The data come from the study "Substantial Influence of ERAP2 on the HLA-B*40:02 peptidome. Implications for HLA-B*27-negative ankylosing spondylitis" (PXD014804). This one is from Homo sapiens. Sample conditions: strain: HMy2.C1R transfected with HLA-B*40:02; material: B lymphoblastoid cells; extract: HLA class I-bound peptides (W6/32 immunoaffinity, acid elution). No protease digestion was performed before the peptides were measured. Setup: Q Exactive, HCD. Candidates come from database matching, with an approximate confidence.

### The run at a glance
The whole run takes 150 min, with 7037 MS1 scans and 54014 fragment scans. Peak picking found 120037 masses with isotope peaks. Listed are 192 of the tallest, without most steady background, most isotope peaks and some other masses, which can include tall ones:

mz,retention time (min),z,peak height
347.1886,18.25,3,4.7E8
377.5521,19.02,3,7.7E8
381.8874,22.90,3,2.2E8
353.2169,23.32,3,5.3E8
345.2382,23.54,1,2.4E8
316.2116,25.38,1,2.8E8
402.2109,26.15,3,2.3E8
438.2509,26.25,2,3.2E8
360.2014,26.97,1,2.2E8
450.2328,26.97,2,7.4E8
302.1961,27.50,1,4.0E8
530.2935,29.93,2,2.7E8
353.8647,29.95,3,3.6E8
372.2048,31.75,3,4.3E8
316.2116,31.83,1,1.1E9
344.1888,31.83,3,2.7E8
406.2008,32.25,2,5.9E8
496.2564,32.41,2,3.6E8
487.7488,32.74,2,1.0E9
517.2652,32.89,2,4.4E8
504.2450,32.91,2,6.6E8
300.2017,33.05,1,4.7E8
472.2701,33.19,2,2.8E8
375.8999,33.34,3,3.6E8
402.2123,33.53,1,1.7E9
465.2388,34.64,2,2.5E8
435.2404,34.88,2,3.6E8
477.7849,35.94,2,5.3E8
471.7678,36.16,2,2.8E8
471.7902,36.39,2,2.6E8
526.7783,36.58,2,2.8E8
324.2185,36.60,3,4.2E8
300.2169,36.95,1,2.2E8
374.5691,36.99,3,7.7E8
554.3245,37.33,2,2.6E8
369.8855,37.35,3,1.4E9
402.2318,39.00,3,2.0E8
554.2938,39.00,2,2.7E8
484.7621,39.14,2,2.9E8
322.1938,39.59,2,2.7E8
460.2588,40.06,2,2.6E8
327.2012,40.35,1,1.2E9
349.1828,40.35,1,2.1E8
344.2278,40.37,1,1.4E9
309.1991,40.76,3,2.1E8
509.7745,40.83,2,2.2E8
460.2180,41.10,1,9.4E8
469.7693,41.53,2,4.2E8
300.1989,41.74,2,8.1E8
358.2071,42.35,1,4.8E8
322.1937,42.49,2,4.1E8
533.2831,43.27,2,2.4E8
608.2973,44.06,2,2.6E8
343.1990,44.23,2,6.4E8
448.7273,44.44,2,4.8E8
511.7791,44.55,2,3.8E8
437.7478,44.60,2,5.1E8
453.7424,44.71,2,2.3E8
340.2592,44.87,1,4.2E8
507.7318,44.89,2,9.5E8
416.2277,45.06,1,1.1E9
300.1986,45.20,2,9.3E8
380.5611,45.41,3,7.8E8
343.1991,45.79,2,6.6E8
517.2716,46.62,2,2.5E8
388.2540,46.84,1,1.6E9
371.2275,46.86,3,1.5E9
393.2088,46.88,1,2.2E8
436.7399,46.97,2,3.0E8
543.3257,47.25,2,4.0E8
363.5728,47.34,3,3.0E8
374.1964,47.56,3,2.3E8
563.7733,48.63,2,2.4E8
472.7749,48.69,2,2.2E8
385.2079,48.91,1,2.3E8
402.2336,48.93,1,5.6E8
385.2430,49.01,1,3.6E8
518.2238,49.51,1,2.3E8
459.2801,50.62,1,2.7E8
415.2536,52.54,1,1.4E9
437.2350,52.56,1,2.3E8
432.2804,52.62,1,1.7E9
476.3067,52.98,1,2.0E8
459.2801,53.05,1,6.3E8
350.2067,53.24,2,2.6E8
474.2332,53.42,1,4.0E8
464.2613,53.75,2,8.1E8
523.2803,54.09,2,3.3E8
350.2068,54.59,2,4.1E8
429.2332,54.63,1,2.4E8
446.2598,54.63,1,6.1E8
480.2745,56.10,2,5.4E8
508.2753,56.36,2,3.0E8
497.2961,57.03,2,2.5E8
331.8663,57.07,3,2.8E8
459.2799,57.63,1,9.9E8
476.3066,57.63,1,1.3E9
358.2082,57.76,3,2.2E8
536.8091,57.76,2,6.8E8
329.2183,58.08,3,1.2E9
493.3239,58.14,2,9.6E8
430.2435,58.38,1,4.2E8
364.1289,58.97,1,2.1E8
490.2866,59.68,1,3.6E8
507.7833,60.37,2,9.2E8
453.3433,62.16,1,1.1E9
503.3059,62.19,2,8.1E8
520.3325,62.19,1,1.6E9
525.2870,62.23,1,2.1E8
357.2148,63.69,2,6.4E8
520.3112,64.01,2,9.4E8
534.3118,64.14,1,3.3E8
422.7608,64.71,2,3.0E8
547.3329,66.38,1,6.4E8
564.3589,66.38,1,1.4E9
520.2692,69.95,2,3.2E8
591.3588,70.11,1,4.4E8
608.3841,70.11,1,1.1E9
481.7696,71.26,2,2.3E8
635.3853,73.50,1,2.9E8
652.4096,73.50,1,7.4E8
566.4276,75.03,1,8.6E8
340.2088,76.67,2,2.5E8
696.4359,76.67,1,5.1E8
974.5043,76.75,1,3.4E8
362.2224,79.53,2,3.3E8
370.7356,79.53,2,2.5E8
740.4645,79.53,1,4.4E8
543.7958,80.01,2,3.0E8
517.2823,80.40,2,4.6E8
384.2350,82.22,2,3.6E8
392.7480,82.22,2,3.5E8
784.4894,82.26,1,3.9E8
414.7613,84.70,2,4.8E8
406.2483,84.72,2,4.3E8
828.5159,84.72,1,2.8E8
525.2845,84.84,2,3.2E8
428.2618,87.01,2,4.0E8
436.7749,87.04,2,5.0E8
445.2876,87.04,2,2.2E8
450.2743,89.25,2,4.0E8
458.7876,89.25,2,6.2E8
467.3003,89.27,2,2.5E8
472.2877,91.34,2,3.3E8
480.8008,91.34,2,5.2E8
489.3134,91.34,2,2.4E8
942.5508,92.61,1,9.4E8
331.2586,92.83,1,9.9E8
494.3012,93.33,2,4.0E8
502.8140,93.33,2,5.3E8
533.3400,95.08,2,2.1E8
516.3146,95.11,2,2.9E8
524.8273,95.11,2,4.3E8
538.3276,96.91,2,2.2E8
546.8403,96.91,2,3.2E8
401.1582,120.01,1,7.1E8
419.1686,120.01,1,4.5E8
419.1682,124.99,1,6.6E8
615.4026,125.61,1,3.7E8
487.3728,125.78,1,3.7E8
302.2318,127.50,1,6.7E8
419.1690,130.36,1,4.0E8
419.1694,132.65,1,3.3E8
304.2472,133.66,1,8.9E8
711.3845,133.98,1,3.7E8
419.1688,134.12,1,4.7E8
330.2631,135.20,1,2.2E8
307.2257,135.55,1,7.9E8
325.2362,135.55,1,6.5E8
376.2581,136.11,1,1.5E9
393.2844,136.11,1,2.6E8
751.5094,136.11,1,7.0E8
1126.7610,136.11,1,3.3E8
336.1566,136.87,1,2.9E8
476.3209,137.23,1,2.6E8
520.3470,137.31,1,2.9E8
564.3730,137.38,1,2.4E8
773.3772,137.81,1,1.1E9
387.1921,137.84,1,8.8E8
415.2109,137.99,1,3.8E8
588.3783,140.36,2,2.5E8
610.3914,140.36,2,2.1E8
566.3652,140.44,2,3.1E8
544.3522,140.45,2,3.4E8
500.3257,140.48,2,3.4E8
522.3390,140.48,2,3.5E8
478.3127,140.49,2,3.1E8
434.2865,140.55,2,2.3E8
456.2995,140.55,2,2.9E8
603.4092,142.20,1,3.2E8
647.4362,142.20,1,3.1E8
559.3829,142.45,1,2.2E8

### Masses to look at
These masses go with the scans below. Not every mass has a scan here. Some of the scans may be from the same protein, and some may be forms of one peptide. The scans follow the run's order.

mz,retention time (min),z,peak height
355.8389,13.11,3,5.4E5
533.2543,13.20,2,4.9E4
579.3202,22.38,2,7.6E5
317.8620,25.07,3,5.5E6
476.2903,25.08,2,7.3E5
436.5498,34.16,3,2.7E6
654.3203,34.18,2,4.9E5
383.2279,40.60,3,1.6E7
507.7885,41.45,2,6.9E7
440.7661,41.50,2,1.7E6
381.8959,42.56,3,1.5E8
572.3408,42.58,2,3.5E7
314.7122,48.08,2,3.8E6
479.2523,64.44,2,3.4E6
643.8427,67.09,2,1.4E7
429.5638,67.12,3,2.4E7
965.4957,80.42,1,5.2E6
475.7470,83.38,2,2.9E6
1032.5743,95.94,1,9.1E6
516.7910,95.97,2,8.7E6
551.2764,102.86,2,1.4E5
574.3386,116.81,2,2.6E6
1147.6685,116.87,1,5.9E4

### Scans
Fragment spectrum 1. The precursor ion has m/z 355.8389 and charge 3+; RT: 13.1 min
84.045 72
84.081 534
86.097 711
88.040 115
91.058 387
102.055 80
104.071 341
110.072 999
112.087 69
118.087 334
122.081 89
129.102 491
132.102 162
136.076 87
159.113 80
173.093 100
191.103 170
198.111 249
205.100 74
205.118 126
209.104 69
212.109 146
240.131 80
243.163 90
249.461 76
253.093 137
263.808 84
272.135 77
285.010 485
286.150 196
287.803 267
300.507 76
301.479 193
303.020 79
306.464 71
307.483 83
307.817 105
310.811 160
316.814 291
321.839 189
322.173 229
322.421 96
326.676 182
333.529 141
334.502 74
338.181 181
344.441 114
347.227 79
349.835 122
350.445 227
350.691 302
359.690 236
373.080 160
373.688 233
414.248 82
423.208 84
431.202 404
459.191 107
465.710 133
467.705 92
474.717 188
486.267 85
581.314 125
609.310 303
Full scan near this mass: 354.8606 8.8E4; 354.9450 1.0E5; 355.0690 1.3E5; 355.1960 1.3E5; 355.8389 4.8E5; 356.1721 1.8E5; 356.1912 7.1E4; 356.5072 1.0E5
Proposed peptide: REHSVHDSV
Reliability: 90%
Ion assignments: 84.05 is immonium E-H2O | 88.04 is immonium D | 102.06 is immonium E | 110.07 is immonium H | 112.09 is immonium R-NH3 | 118.09 is y1 | 205.12 is y2 | 212.11 is b3++ | 286.15 is b2 | 349.84 is parent-H2O+++ | 373.69 is b6++ | 423.21 is b3 | 431.20 is b7++ | 465.71 is b8-H2O++ | 474.72 is b8++ | 581.31 is a5 | 609.31 is b5

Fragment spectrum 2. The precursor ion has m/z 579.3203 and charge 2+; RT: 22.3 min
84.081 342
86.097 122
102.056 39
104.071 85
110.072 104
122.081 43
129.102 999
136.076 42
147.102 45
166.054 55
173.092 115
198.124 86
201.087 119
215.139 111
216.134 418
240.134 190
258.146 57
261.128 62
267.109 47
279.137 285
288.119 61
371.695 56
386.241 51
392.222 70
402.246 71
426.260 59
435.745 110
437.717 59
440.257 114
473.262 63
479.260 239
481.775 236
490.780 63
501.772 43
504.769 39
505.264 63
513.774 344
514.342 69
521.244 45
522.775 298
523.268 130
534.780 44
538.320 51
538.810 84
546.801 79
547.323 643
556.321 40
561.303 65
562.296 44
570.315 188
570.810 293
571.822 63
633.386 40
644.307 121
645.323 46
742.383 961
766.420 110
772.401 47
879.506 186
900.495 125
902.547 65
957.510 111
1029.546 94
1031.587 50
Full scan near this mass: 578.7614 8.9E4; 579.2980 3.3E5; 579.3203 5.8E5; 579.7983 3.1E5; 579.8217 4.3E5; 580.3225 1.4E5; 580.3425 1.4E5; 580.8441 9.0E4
Proposed peptide: KEKKHDIM[Oxidation]I
Reliability: 99%
Ion assignments: 84.08 is immonium K-NH3 | 86.10 is immonium L/I | 102.06 is immonium E | 110.07 is immonium H | 215.14 is y2-CH4SO | 240.13 is b2-H2O | 258.15 is b2 | 261.13 is y2-H2O | 279.14 is y2 | 386.24 is b3 | 392.22 is y3 | 440.26 is b7++ | 504.77 is b8-H2O++ | 505.26 is b8-NH3++ | 513.77 is b8++ | 514.34 is b4 | 547.32 is parent-CH4SO++ | 570.32 is parent-H2O++ | 570.81 is parent-NH3++ | 633.39 is b5-H2O | 644.31 is y5 | 766.42 is b6 | 772.40 is y6 | 879.51 is b7 | 900.50 is y7 | 1029.55 is y8

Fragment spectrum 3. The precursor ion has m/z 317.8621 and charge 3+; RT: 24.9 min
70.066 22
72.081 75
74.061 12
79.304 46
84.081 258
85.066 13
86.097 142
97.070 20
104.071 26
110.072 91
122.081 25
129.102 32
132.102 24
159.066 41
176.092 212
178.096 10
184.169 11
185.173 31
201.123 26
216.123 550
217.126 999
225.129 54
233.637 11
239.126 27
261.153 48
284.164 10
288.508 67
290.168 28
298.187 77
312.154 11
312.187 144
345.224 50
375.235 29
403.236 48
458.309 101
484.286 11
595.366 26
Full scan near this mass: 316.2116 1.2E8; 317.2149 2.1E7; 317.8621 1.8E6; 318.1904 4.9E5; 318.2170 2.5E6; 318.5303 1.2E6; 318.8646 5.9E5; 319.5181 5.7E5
Proposed peptide: KEVHIRVA
Reliability: 90%
Ion assignments: 72.08 is immonium V | 84.08 is immonium K-NH3 | 86.10 is immonium L/I | 110.07 is immonium H | 239.13 is b4-NH3++ | 298.19 is y5++ | 312.19 is parent-NH3+++ | 345.22 is y3 | 403.24 is y7-H2O++ | 458.31 is y4 | 595.37 is y5

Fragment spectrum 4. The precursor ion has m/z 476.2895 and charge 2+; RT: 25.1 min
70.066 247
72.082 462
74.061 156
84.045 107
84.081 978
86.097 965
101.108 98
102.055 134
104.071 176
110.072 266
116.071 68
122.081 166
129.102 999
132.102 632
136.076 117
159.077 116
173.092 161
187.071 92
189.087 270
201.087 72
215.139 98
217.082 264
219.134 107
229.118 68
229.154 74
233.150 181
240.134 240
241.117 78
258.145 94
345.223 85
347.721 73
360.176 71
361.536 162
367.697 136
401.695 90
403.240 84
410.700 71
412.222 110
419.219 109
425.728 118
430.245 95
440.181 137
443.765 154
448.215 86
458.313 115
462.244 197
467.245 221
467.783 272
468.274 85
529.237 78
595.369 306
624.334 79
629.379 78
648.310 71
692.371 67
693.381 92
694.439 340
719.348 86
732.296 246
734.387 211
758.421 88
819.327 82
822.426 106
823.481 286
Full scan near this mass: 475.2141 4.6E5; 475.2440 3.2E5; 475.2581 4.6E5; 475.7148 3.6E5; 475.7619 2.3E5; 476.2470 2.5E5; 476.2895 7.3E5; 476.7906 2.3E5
The same neutral mass as scan 3, at another charge and at about the same time. Recurring here: scan 3's y3, y4 and y5.
Proposed peptide: KEVHIRVA
Reliability: 99%
Ion assignments: 72.08 is immonium V | 84.05 is immonium E-H2O | 84.08 is immonium K-NH3 | 86.10 is immonium L/I | 101.11 is a1 | 102.06 is immonium E | 110.07 is immonium H | 240.13 is b2-H2O | 241.12 is b2-NH3 | 258.15 is b2 | 345.22 is y3 | 347.72 is y6++ | 403.24 is y7-H2O++ | 458.31 is y4 | 467.78 is parent-NH3++ | 595.37 is y5 | 694.44 is y6 | 823.48 is y7

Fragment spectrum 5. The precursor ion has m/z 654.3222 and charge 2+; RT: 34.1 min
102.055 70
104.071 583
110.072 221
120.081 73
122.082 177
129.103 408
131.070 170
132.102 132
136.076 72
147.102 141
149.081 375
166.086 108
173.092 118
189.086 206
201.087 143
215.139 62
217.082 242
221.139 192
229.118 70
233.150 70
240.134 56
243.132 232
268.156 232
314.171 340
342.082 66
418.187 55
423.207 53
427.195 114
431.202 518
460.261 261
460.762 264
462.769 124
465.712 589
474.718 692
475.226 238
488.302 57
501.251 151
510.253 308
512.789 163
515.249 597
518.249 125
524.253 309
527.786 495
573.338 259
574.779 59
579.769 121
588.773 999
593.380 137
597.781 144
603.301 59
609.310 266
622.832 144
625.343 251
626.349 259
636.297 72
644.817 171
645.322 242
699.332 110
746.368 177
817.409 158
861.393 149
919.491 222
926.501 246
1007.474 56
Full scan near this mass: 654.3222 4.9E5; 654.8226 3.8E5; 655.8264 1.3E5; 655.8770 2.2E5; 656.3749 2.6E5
Against scan 1, the neutral mass is about 242.13 Da heavier. Recurring here: scan 1's b3, b5, b7++ and b8++.
Proposed peptide: REHSVHDSVEL
Reliability: 99%
Ion assignments: 102.06 is immonium E | 110.07 is immonium H | 132.10 is y1 | 243.13 is y2-H2O | 423.21 is b3 | 431.20 is b7++ | 465.71 is b8-H2O++ | 474.72 is b8++ | 515.25 is b9-H2O++ | 524.25 is b9++ | 579.77 is b10-H2O++ | 588.77 is b10++ | 609.31 is b5 | 699.33 is y6 | 746.37 is b6 | 861.39 is b7

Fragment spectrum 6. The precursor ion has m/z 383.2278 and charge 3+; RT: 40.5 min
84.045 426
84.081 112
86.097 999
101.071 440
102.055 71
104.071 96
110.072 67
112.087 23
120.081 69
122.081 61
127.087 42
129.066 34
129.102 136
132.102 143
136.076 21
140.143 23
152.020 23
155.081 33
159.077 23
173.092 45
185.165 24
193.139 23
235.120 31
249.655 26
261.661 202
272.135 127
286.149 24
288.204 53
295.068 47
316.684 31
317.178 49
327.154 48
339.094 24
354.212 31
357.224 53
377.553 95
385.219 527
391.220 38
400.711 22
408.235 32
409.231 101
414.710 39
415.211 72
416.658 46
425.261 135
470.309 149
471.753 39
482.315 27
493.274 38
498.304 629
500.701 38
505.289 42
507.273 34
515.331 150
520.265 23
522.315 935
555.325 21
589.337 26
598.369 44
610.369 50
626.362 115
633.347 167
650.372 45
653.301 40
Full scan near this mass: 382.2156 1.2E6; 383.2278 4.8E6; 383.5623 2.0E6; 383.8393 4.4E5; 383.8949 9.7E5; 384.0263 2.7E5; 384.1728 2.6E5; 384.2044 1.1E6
Proposed peptide: RDLLQPHRL
Reliability: 99%
Ion assignments: 84.05 is immonium Q-NH3 | 86.10 is immonium L/I | 101.07 is immonium Q | 110.07 is immonium H | 112.09 is immonium R-NH3 | 132.10 is y1 | 235.12 is internal-PH | 249.66 is b4++ | 261.66 is y4++ | 272.14 is b2 | 288.20 is y2 | 317.18 is y5-NH3++ | 357.22 is a3 | 377.55 is parent-NH3+++ | 385.22 is b3 | 391.22 is internal-PHR | 408.24 is y3-NH3 | 425.26 is y3 | 470.31 is a4 | 498.30 is b4 | 505.29 is y4-NH3 | 522.32 is y4 | 598.37 is a5 | 626.36 is b5 | 633.35 is y5-NH3 | 650.37 is y5

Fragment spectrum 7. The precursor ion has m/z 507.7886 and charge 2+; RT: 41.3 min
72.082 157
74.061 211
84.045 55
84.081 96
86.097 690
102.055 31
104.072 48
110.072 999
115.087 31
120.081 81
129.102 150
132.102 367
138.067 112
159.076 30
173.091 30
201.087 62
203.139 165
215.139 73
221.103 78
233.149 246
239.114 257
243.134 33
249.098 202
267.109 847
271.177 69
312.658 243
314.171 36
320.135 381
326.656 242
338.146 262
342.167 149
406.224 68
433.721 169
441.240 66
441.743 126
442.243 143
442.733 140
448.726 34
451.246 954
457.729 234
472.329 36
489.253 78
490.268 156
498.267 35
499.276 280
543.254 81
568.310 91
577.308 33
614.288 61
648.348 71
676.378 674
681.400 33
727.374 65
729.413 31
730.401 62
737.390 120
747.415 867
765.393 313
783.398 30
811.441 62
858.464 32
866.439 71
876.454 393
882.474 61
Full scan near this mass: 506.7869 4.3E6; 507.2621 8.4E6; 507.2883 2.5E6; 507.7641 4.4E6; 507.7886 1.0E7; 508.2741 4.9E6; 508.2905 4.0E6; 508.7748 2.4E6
Proposed peptide: REQEAIRL
Reliability: 75%
Alternatives: EREQALRL (25%)
Ion assignments (first sequence): 84.05 is immonium E-H2O | 86.10 is immonium L/I | 102.06 is immonium E | 132.10 is y1 | 271.18 is y2-NH3 | 433.72 is b7-NH3++ | 442.24 is b7++ | 472.33 is y4 | 499.28 is parent-NH3++ | 543.25 is b4 | 614.29 is b5 | 727.37 is b6 | 729.41 is y6 | 858.46 is y7 | 866.44 is b7-NH3

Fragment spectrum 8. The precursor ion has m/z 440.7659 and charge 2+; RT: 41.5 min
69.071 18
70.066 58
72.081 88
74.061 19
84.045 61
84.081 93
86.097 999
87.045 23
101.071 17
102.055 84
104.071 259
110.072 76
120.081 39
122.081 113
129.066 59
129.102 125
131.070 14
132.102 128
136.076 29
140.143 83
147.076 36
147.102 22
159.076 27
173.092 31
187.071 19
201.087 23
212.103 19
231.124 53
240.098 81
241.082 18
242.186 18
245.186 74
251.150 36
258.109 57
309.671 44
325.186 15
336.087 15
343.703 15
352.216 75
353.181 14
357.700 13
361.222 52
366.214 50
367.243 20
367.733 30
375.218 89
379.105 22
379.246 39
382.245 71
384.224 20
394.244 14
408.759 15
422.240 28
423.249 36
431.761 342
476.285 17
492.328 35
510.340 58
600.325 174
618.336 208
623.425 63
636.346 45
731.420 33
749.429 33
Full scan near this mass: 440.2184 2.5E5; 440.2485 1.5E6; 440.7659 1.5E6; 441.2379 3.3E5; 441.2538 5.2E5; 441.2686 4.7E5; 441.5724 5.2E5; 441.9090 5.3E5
Proposed peptide: EQIKHIL
Reliability: 85%
Alternatives: QELKHLI (5%)
Ion assignments (first sequence): 84.05 is immonium E-H2O | 84.08 is immonium K-NH3 | 86.10 is immonium L/I | 101.07 is immonium Q | 102.06 is a1 | 110.07 is immonium H | 132.10 is y1 | 240.10 is b2-H2O | 241.08 is b2-NH3 | 242.19 is internal-IK | 245.19 is y2 | 251.15 is internal-HI | 258.11 is b2 | 309.67 is b5-H2O++ | 353.18 is b3-H2O | 366.21 is b6-H2O++ | 367.73 is y6-NH3++ | 375.22 is b6++ | 379.25 is internal-IKH | 382.25 is y3 | 431.76 is parent-H2O++ | 492.33 is y4-H2O | 510.34 is y4 | 618.34 is b5-H2O | 623.43 is y5 | 636.35 is b5 | 731.42 is b6-H2O | 749.43 is b6

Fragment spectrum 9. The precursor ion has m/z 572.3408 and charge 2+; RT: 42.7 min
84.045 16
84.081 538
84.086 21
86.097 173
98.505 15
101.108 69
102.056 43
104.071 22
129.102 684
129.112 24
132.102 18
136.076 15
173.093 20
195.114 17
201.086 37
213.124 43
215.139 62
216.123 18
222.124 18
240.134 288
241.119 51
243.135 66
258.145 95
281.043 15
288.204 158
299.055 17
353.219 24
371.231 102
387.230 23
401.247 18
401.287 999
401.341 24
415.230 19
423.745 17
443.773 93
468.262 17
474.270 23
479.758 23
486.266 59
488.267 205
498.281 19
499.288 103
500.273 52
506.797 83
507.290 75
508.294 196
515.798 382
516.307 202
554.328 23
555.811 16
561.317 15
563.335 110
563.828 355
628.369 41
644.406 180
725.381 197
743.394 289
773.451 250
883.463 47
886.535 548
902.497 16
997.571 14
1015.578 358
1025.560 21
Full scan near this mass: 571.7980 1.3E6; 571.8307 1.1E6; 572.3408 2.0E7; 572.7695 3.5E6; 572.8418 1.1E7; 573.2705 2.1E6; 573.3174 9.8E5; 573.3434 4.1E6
Proposed peptide: KEIEKDLRL
Reliability: 99%
Ion assignments: 84.05 is immonium E-H2O | 84.08 is immonium K-NH3 | 86.10 is immonium L/I | 101.11 is a1 | 102.06 is immonium E | 129.11 is immonium R | 132.10 is y1 | 215.14 is internal-EI-CO | 240.13 is b2-H2O | 241.12 is b2-NH3 | 243.14 is internal-EI | 258.15 is b2 | 288.20 is y2 | 353.22 is b3-H2O | 371.23 is b3 | 387.23 is y6++ | 401.29 is y3 | 443.77 is y7++ | 498.28 is b8-NH3++ | 499.29 is y4-NH3 | 500.27 is b4 | 506.80 is b8++ | 508.29 is y8++ | 563.34 is parent-H2O++ | 563.83 is parent-NH3++ | 628.37 is b5 | 644.41 is y5 | 725.38 is b6-H2O | 743.39 is b6 | 773.45 is y6 | 886.54 is y7 | 997.57 is y8-H2O | 1015.58 is y8

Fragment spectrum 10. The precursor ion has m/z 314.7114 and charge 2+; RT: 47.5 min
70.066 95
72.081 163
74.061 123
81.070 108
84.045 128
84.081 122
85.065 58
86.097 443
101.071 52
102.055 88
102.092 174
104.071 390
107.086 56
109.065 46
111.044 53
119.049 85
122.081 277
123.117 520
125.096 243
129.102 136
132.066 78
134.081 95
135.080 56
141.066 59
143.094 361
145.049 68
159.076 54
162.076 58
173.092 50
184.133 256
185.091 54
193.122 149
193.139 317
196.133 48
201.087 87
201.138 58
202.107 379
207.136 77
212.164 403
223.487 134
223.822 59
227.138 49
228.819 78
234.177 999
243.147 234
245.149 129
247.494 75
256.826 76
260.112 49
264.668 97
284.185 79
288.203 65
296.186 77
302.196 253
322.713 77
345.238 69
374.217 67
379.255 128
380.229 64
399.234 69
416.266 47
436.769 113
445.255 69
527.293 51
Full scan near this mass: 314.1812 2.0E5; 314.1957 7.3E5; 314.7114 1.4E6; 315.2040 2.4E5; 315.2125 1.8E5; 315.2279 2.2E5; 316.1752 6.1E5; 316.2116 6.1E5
Proposed peptide: unidentified

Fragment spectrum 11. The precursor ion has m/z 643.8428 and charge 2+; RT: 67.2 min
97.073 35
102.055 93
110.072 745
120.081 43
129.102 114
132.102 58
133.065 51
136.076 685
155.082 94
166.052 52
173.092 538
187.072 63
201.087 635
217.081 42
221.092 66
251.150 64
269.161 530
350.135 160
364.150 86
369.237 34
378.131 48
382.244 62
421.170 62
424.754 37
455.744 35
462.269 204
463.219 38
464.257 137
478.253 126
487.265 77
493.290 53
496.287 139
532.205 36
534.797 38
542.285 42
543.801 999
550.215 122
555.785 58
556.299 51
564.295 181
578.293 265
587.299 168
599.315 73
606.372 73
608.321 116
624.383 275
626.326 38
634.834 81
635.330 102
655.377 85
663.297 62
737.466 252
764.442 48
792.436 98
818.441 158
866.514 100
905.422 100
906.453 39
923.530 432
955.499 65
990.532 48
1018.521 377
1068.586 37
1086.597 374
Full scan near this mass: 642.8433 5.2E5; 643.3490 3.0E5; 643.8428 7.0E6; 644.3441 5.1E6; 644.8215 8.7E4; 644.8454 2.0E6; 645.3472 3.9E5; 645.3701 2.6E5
Proposed peptide: AEYGEIKNIHL
Reliability: 99%
Ion assignments: 102.06 is immonium E | 110.07 is immonium H | 132.10 is y1 | 136.08 is immonium Y | 173.09 is a2 | 187.07 is internal-GE | 201.09 is b2 | 221.09 is internal-YG | 251.15 is y2-H2O | 269.16 is y2 | 350.14 is internal-EYG | 364.15 is b3 | 369.24 is y6++ | 382.24 is y3 | 421.17 is b4 | 424.75 is y7-H2O++ | 462.27 is y8++ | 463.22 is internal-YGEI | 493.29 is internal-KNIH | 496.29 is y4 | 532.21 is b5-H2O | 534.80 is y9-H2O++ | 543.80 is y9++ | 550.22 is b5 | 578.29 is b10++ | 599.32 is y10-H2O++ | 608.32 is y10++ | 624.38 is y5 | 634.83 is parent-H2O++ | 635.33 is parent-NH3++ | 663.30 is b6 | 737.47 is y6 | 866.51 is y7 | 923.53 is y8 | 1018.52 is b9 | 1068.59 is y9-H2O | 1086.60 is y9

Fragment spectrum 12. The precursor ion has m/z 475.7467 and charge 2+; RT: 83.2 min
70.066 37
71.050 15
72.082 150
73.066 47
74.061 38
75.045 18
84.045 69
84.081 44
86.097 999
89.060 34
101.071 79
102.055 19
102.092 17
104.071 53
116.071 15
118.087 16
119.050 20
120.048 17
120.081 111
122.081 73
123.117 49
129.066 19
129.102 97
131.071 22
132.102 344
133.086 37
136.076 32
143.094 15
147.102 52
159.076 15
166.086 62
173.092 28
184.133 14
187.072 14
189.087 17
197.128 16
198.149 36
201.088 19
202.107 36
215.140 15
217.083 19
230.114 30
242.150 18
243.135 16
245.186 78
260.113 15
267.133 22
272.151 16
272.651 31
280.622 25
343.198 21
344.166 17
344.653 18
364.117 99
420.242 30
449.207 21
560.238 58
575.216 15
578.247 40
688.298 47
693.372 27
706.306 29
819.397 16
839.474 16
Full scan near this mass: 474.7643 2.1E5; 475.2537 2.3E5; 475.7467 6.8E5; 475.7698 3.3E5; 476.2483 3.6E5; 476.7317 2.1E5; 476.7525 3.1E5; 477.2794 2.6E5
Proposed peptide: SEM[Oxidation]ITQLL
Reliability: 98%
Ion assignments: 74.06 is immonium T | 84.05 is immonium E-H2O | 86.10 is immonium L/I | 101.07 is immonium Q | 102.06 is immonium E | 132.10 is y1 | 189.09 is a2 | 197.13 is internal-IT-H2O | 215.14 is internal-IT | 217.08 is b2 | 230.11 is internal-TQ | 242.15 is internal-QL | 245.19 is y2 | 343.20 is internal-ITQ | 364.12 is b3 | 560.24 is b5-H2O | 578.25 is b5 | 688.30 is b6-H2O | 706.31 is b6 | 819.40 is b7

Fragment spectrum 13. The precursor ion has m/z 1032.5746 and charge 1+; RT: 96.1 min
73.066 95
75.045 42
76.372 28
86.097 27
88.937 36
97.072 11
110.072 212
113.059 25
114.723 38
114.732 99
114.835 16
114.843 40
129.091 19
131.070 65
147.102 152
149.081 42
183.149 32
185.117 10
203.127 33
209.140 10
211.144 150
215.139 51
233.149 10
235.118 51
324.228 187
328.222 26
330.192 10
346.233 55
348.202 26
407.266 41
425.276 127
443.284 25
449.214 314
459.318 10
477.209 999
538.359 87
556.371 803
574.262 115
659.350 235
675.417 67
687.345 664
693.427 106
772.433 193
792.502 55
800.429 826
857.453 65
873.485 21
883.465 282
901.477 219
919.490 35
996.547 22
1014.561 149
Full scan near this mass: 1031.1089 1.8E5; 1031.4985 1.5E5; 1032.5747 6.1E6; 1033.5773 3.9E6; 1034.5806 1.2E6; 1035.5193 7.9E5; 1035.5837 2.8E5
Proposed peptide: [Gln->pyro-Glu]-QEVHPLLTL
Reliability: 99%
Ion assignments: 86.10 is immonium L/I | 110.07 is immonium H | 183.15 is internal-PL-CO | 211.14 is internal-PL | 215.14 is y2-H2O | 233.15 is y2 | 235.12 is internal-HP | 324.23 is internal-PLL | 328.22 is y3-H2O | 346.23 is y3 | 348.20 is internal-HPL | 425.28 is internal-PLLT | 449.21 is a4 | 459.32 is y4 | 477.21 is b4 | 538.36 is y5-H2O | 556.37 is y5 | 574.26 is b5 | 659.35 is a6 | 675.42 is y6-H2O | 687.35 is b6 | 693.43 is y6 | 772.43 is a7 | 792.50 is y7 | 800.43 is b7 | 873.49 is a8 | 883.47 is b8-H2O | 901.48 is b8 | 1014.56 is parent-H2O

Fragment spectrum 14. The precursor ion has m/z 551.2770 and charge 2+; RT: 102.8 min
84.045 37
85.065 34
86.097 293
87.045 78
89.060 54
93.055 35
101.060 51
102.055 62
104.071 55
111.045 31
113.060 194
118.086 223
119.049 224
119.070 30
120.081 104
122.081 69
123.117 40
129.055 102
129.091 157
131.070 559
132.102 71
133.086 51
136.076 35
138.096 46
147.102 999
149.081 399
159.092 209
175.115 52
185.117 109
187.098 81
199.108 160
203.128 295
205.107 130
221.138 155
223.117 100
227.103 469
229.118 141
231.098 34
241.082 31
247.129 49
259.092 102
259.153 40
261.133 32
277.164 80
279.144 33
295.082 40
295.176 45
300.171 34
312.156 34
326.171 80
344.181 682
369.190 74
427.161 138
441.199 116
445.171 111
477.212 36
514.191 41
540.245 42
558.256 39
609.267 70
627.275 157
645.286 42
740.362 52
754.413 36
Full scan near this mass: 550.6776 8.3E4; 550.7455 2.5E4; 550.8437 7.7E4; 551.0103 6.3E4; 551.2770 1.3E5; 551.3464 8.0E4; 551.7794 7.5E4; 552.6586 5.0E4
Proposed peptide: EEWLSIPEV
Reliability: 99%
Ion assignments: 84.05 is immonium E-H2O | 86.10 is immonium L/I | 102.06 is a1 | 118.09 is y1 | 159.09 is immonium W | 229.12 is y2-H2O | 231.10 is a2 | 241.08 is b2-H2O | 247.13 is y2 | 259.09 is b2 | 326.17 is y3-H2O | 344.18 is y3 | 427.16 is b3-H2O | 445.17 is b3 | 540.25 is b4-H2O | 558.26 is b4 | 627.28 is b5-H2O | 645.29 is b5 | 740.36 is b6-H2O

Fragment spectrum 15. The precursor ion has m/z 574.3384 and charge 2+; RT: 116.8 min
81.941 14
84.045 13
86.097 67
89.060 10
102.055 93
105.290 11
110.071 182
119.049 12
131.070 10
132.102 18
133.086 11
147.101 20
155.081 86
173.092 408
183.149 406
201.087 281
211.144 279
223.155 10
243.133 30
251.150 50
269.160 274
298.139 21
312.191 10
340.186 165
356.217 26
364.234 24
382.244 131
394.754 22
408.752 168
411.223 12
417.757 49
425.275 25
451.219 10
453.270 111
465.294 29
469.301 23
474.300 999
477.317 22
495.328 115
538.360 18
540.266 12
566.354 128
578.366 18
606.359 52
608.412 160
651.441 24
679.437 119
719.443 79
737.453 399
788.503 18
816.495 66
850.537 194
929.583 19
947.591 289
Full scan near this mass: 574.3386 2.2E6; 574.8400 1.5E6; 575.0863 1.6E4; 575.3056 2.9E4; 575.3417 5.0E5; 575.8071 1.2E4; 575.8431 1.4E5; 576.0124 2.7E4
Proposed peptide: AEPLEIILHL
Reliability: 99%
Ion assignments: 84.05 is immonium E-H2O | 86.10 is immonium L/I | 102.06 is immonium E | 110.07 is immonium H | 132.10 is y1 | 173.09 is a2 | 183.15 is internal-PL-CO | 201.09 is b2 | 211.14 is internal-PL | 243.13 is internal-LE | 251.15 is y2-H2O | 269.16 is y2 | 298.14 is b3 | 340.19 is internal-EPL | 356.22 is internal-LEI | 364.23 is y3-H2O | 382.24 is y3 | 411.22 is b4 | 453.27 is internal-PLEI | 465.29 is y8-H2O++ | 469.30 is internal-LEII | 474.30 is y8++ | 477.32 is y4-H2O | 495.33 is y4 | 540.27 is b5 | 566.35 is internal-PLEII | 608.41 is y5 | 679.44 is internal-PLEIIL | 719.44 is y6-H2O | 737.45 is y6 | 850.54 is y7 | 929.58 is y8-H2O | 947.59 is y8

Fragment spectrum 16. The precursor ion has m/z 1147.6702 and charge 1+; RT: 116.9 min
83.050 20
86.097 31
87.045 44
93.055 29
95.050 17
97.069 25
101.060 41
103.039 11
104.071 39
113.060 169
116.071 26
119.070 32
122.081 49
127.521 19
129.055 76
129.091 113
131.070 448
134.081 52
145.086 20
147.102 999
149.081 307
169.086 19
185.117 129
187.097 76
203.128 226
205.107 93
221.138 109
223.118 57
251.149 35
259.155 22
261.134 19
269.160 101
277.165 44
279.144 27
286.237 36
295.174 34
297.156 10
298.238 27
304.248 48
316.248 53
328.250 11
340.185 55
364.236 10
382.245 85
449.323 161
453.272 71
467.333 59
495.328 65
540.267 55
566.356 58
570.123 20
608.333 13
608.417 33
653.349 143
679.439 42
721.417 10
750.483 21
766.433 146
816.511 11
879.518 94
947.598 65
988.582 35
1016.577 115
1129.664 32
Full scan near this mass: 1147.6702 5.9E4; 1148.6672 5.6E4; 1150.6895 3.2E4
Same neutral mass as scan 15, in a different charge state and at about the same time. Recurring here: that scan's b5, y2, y3, y4, y5 and y8.
Proposed peptide: AEPLEIILHL
Reliability: 99%
Ion assignments: 86.10 is immonium L/I | 251.15 is y2-H2O | 269.16 is y2 | 364.24 is y3-H2O | 382.25 is y3 | 495.33 is y4 | 540.27 is b5 | 608.42 is y5 | 653.35 is b6 | 766.43 is b7 | 879.52 is b8 | 947.60 is y8 | 988.58 is a9 | 1016.58 is b9 | 1129.66 is parent-H2O

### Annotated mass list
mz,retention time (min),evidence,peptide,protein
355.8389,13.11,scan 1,REHSVHDSV,SENP1
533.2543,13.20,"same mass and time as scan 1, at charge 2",REHSVHDSV,SENP1
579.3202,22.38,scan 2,KEKKHDIM[Oxidation]I,PPAT
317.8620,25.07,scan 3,KEVHIRVA,PPAT
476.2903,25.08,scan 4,KEVHIRVA,PPAT
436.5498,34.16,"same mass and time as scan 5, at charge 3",REHSVHDSVEL,SENP1
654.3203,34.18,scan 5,REHSVHDSVEL,SENP1
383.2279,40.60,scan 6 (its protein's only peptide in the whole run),RDLLQPHRL,POGLUT3 (rests on one peptide)
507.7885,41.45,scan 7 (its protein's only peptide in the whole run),REQEAIRL (uncertain),"MKLN1, if the peptide is right (rests on one peptide)"
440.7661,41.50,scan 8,EQIKHIL,-
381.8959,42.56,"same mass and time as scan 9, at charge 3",KEIEKDLRL,WASHC4
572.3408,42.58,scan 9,KEIEKDLRL,WASHC4
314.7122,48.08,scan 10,unassigned,-
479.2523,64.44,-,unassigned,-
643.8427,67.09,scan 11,AEYGEIKNIHL,RBM8A
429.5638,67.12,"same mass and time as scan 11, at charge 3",AEYGEIKNIHL,RBM8A
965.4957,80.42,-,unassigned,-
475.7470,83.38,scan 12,SEM[Oxidation]ITQLL,PPAT
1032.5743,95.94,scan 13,[Gln->pyro-Glu]-QEVHPLLTL,MAU2
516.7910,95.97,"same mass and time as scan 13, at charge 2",[Gln->pyro-Glu]-QEVHPLLTL,MAU2
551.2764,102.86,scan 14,EEWLSIPEV,PRPF6
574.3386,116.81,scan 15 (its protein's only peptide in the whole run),AEPLEIILHL,SNU13 (rests on one peptide)
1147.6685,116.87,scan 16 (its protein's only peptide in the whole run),AEPLEIILHL,SNU13 (rests on one peptide)

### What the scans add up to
- Scans 1 and 5: 2 peptides of Sentrin-specific protease 1 (SENP1, Q9P0U3). These scans cover residues 378-388 of its 644 residues.
- Scans 2, 3, 4 and 12: 3 peptides of Amidophosphoribosyltransferase (PPAT, Q06203). These scans cover residues 148-155, 411-418 and 479-487 of its 517 residues.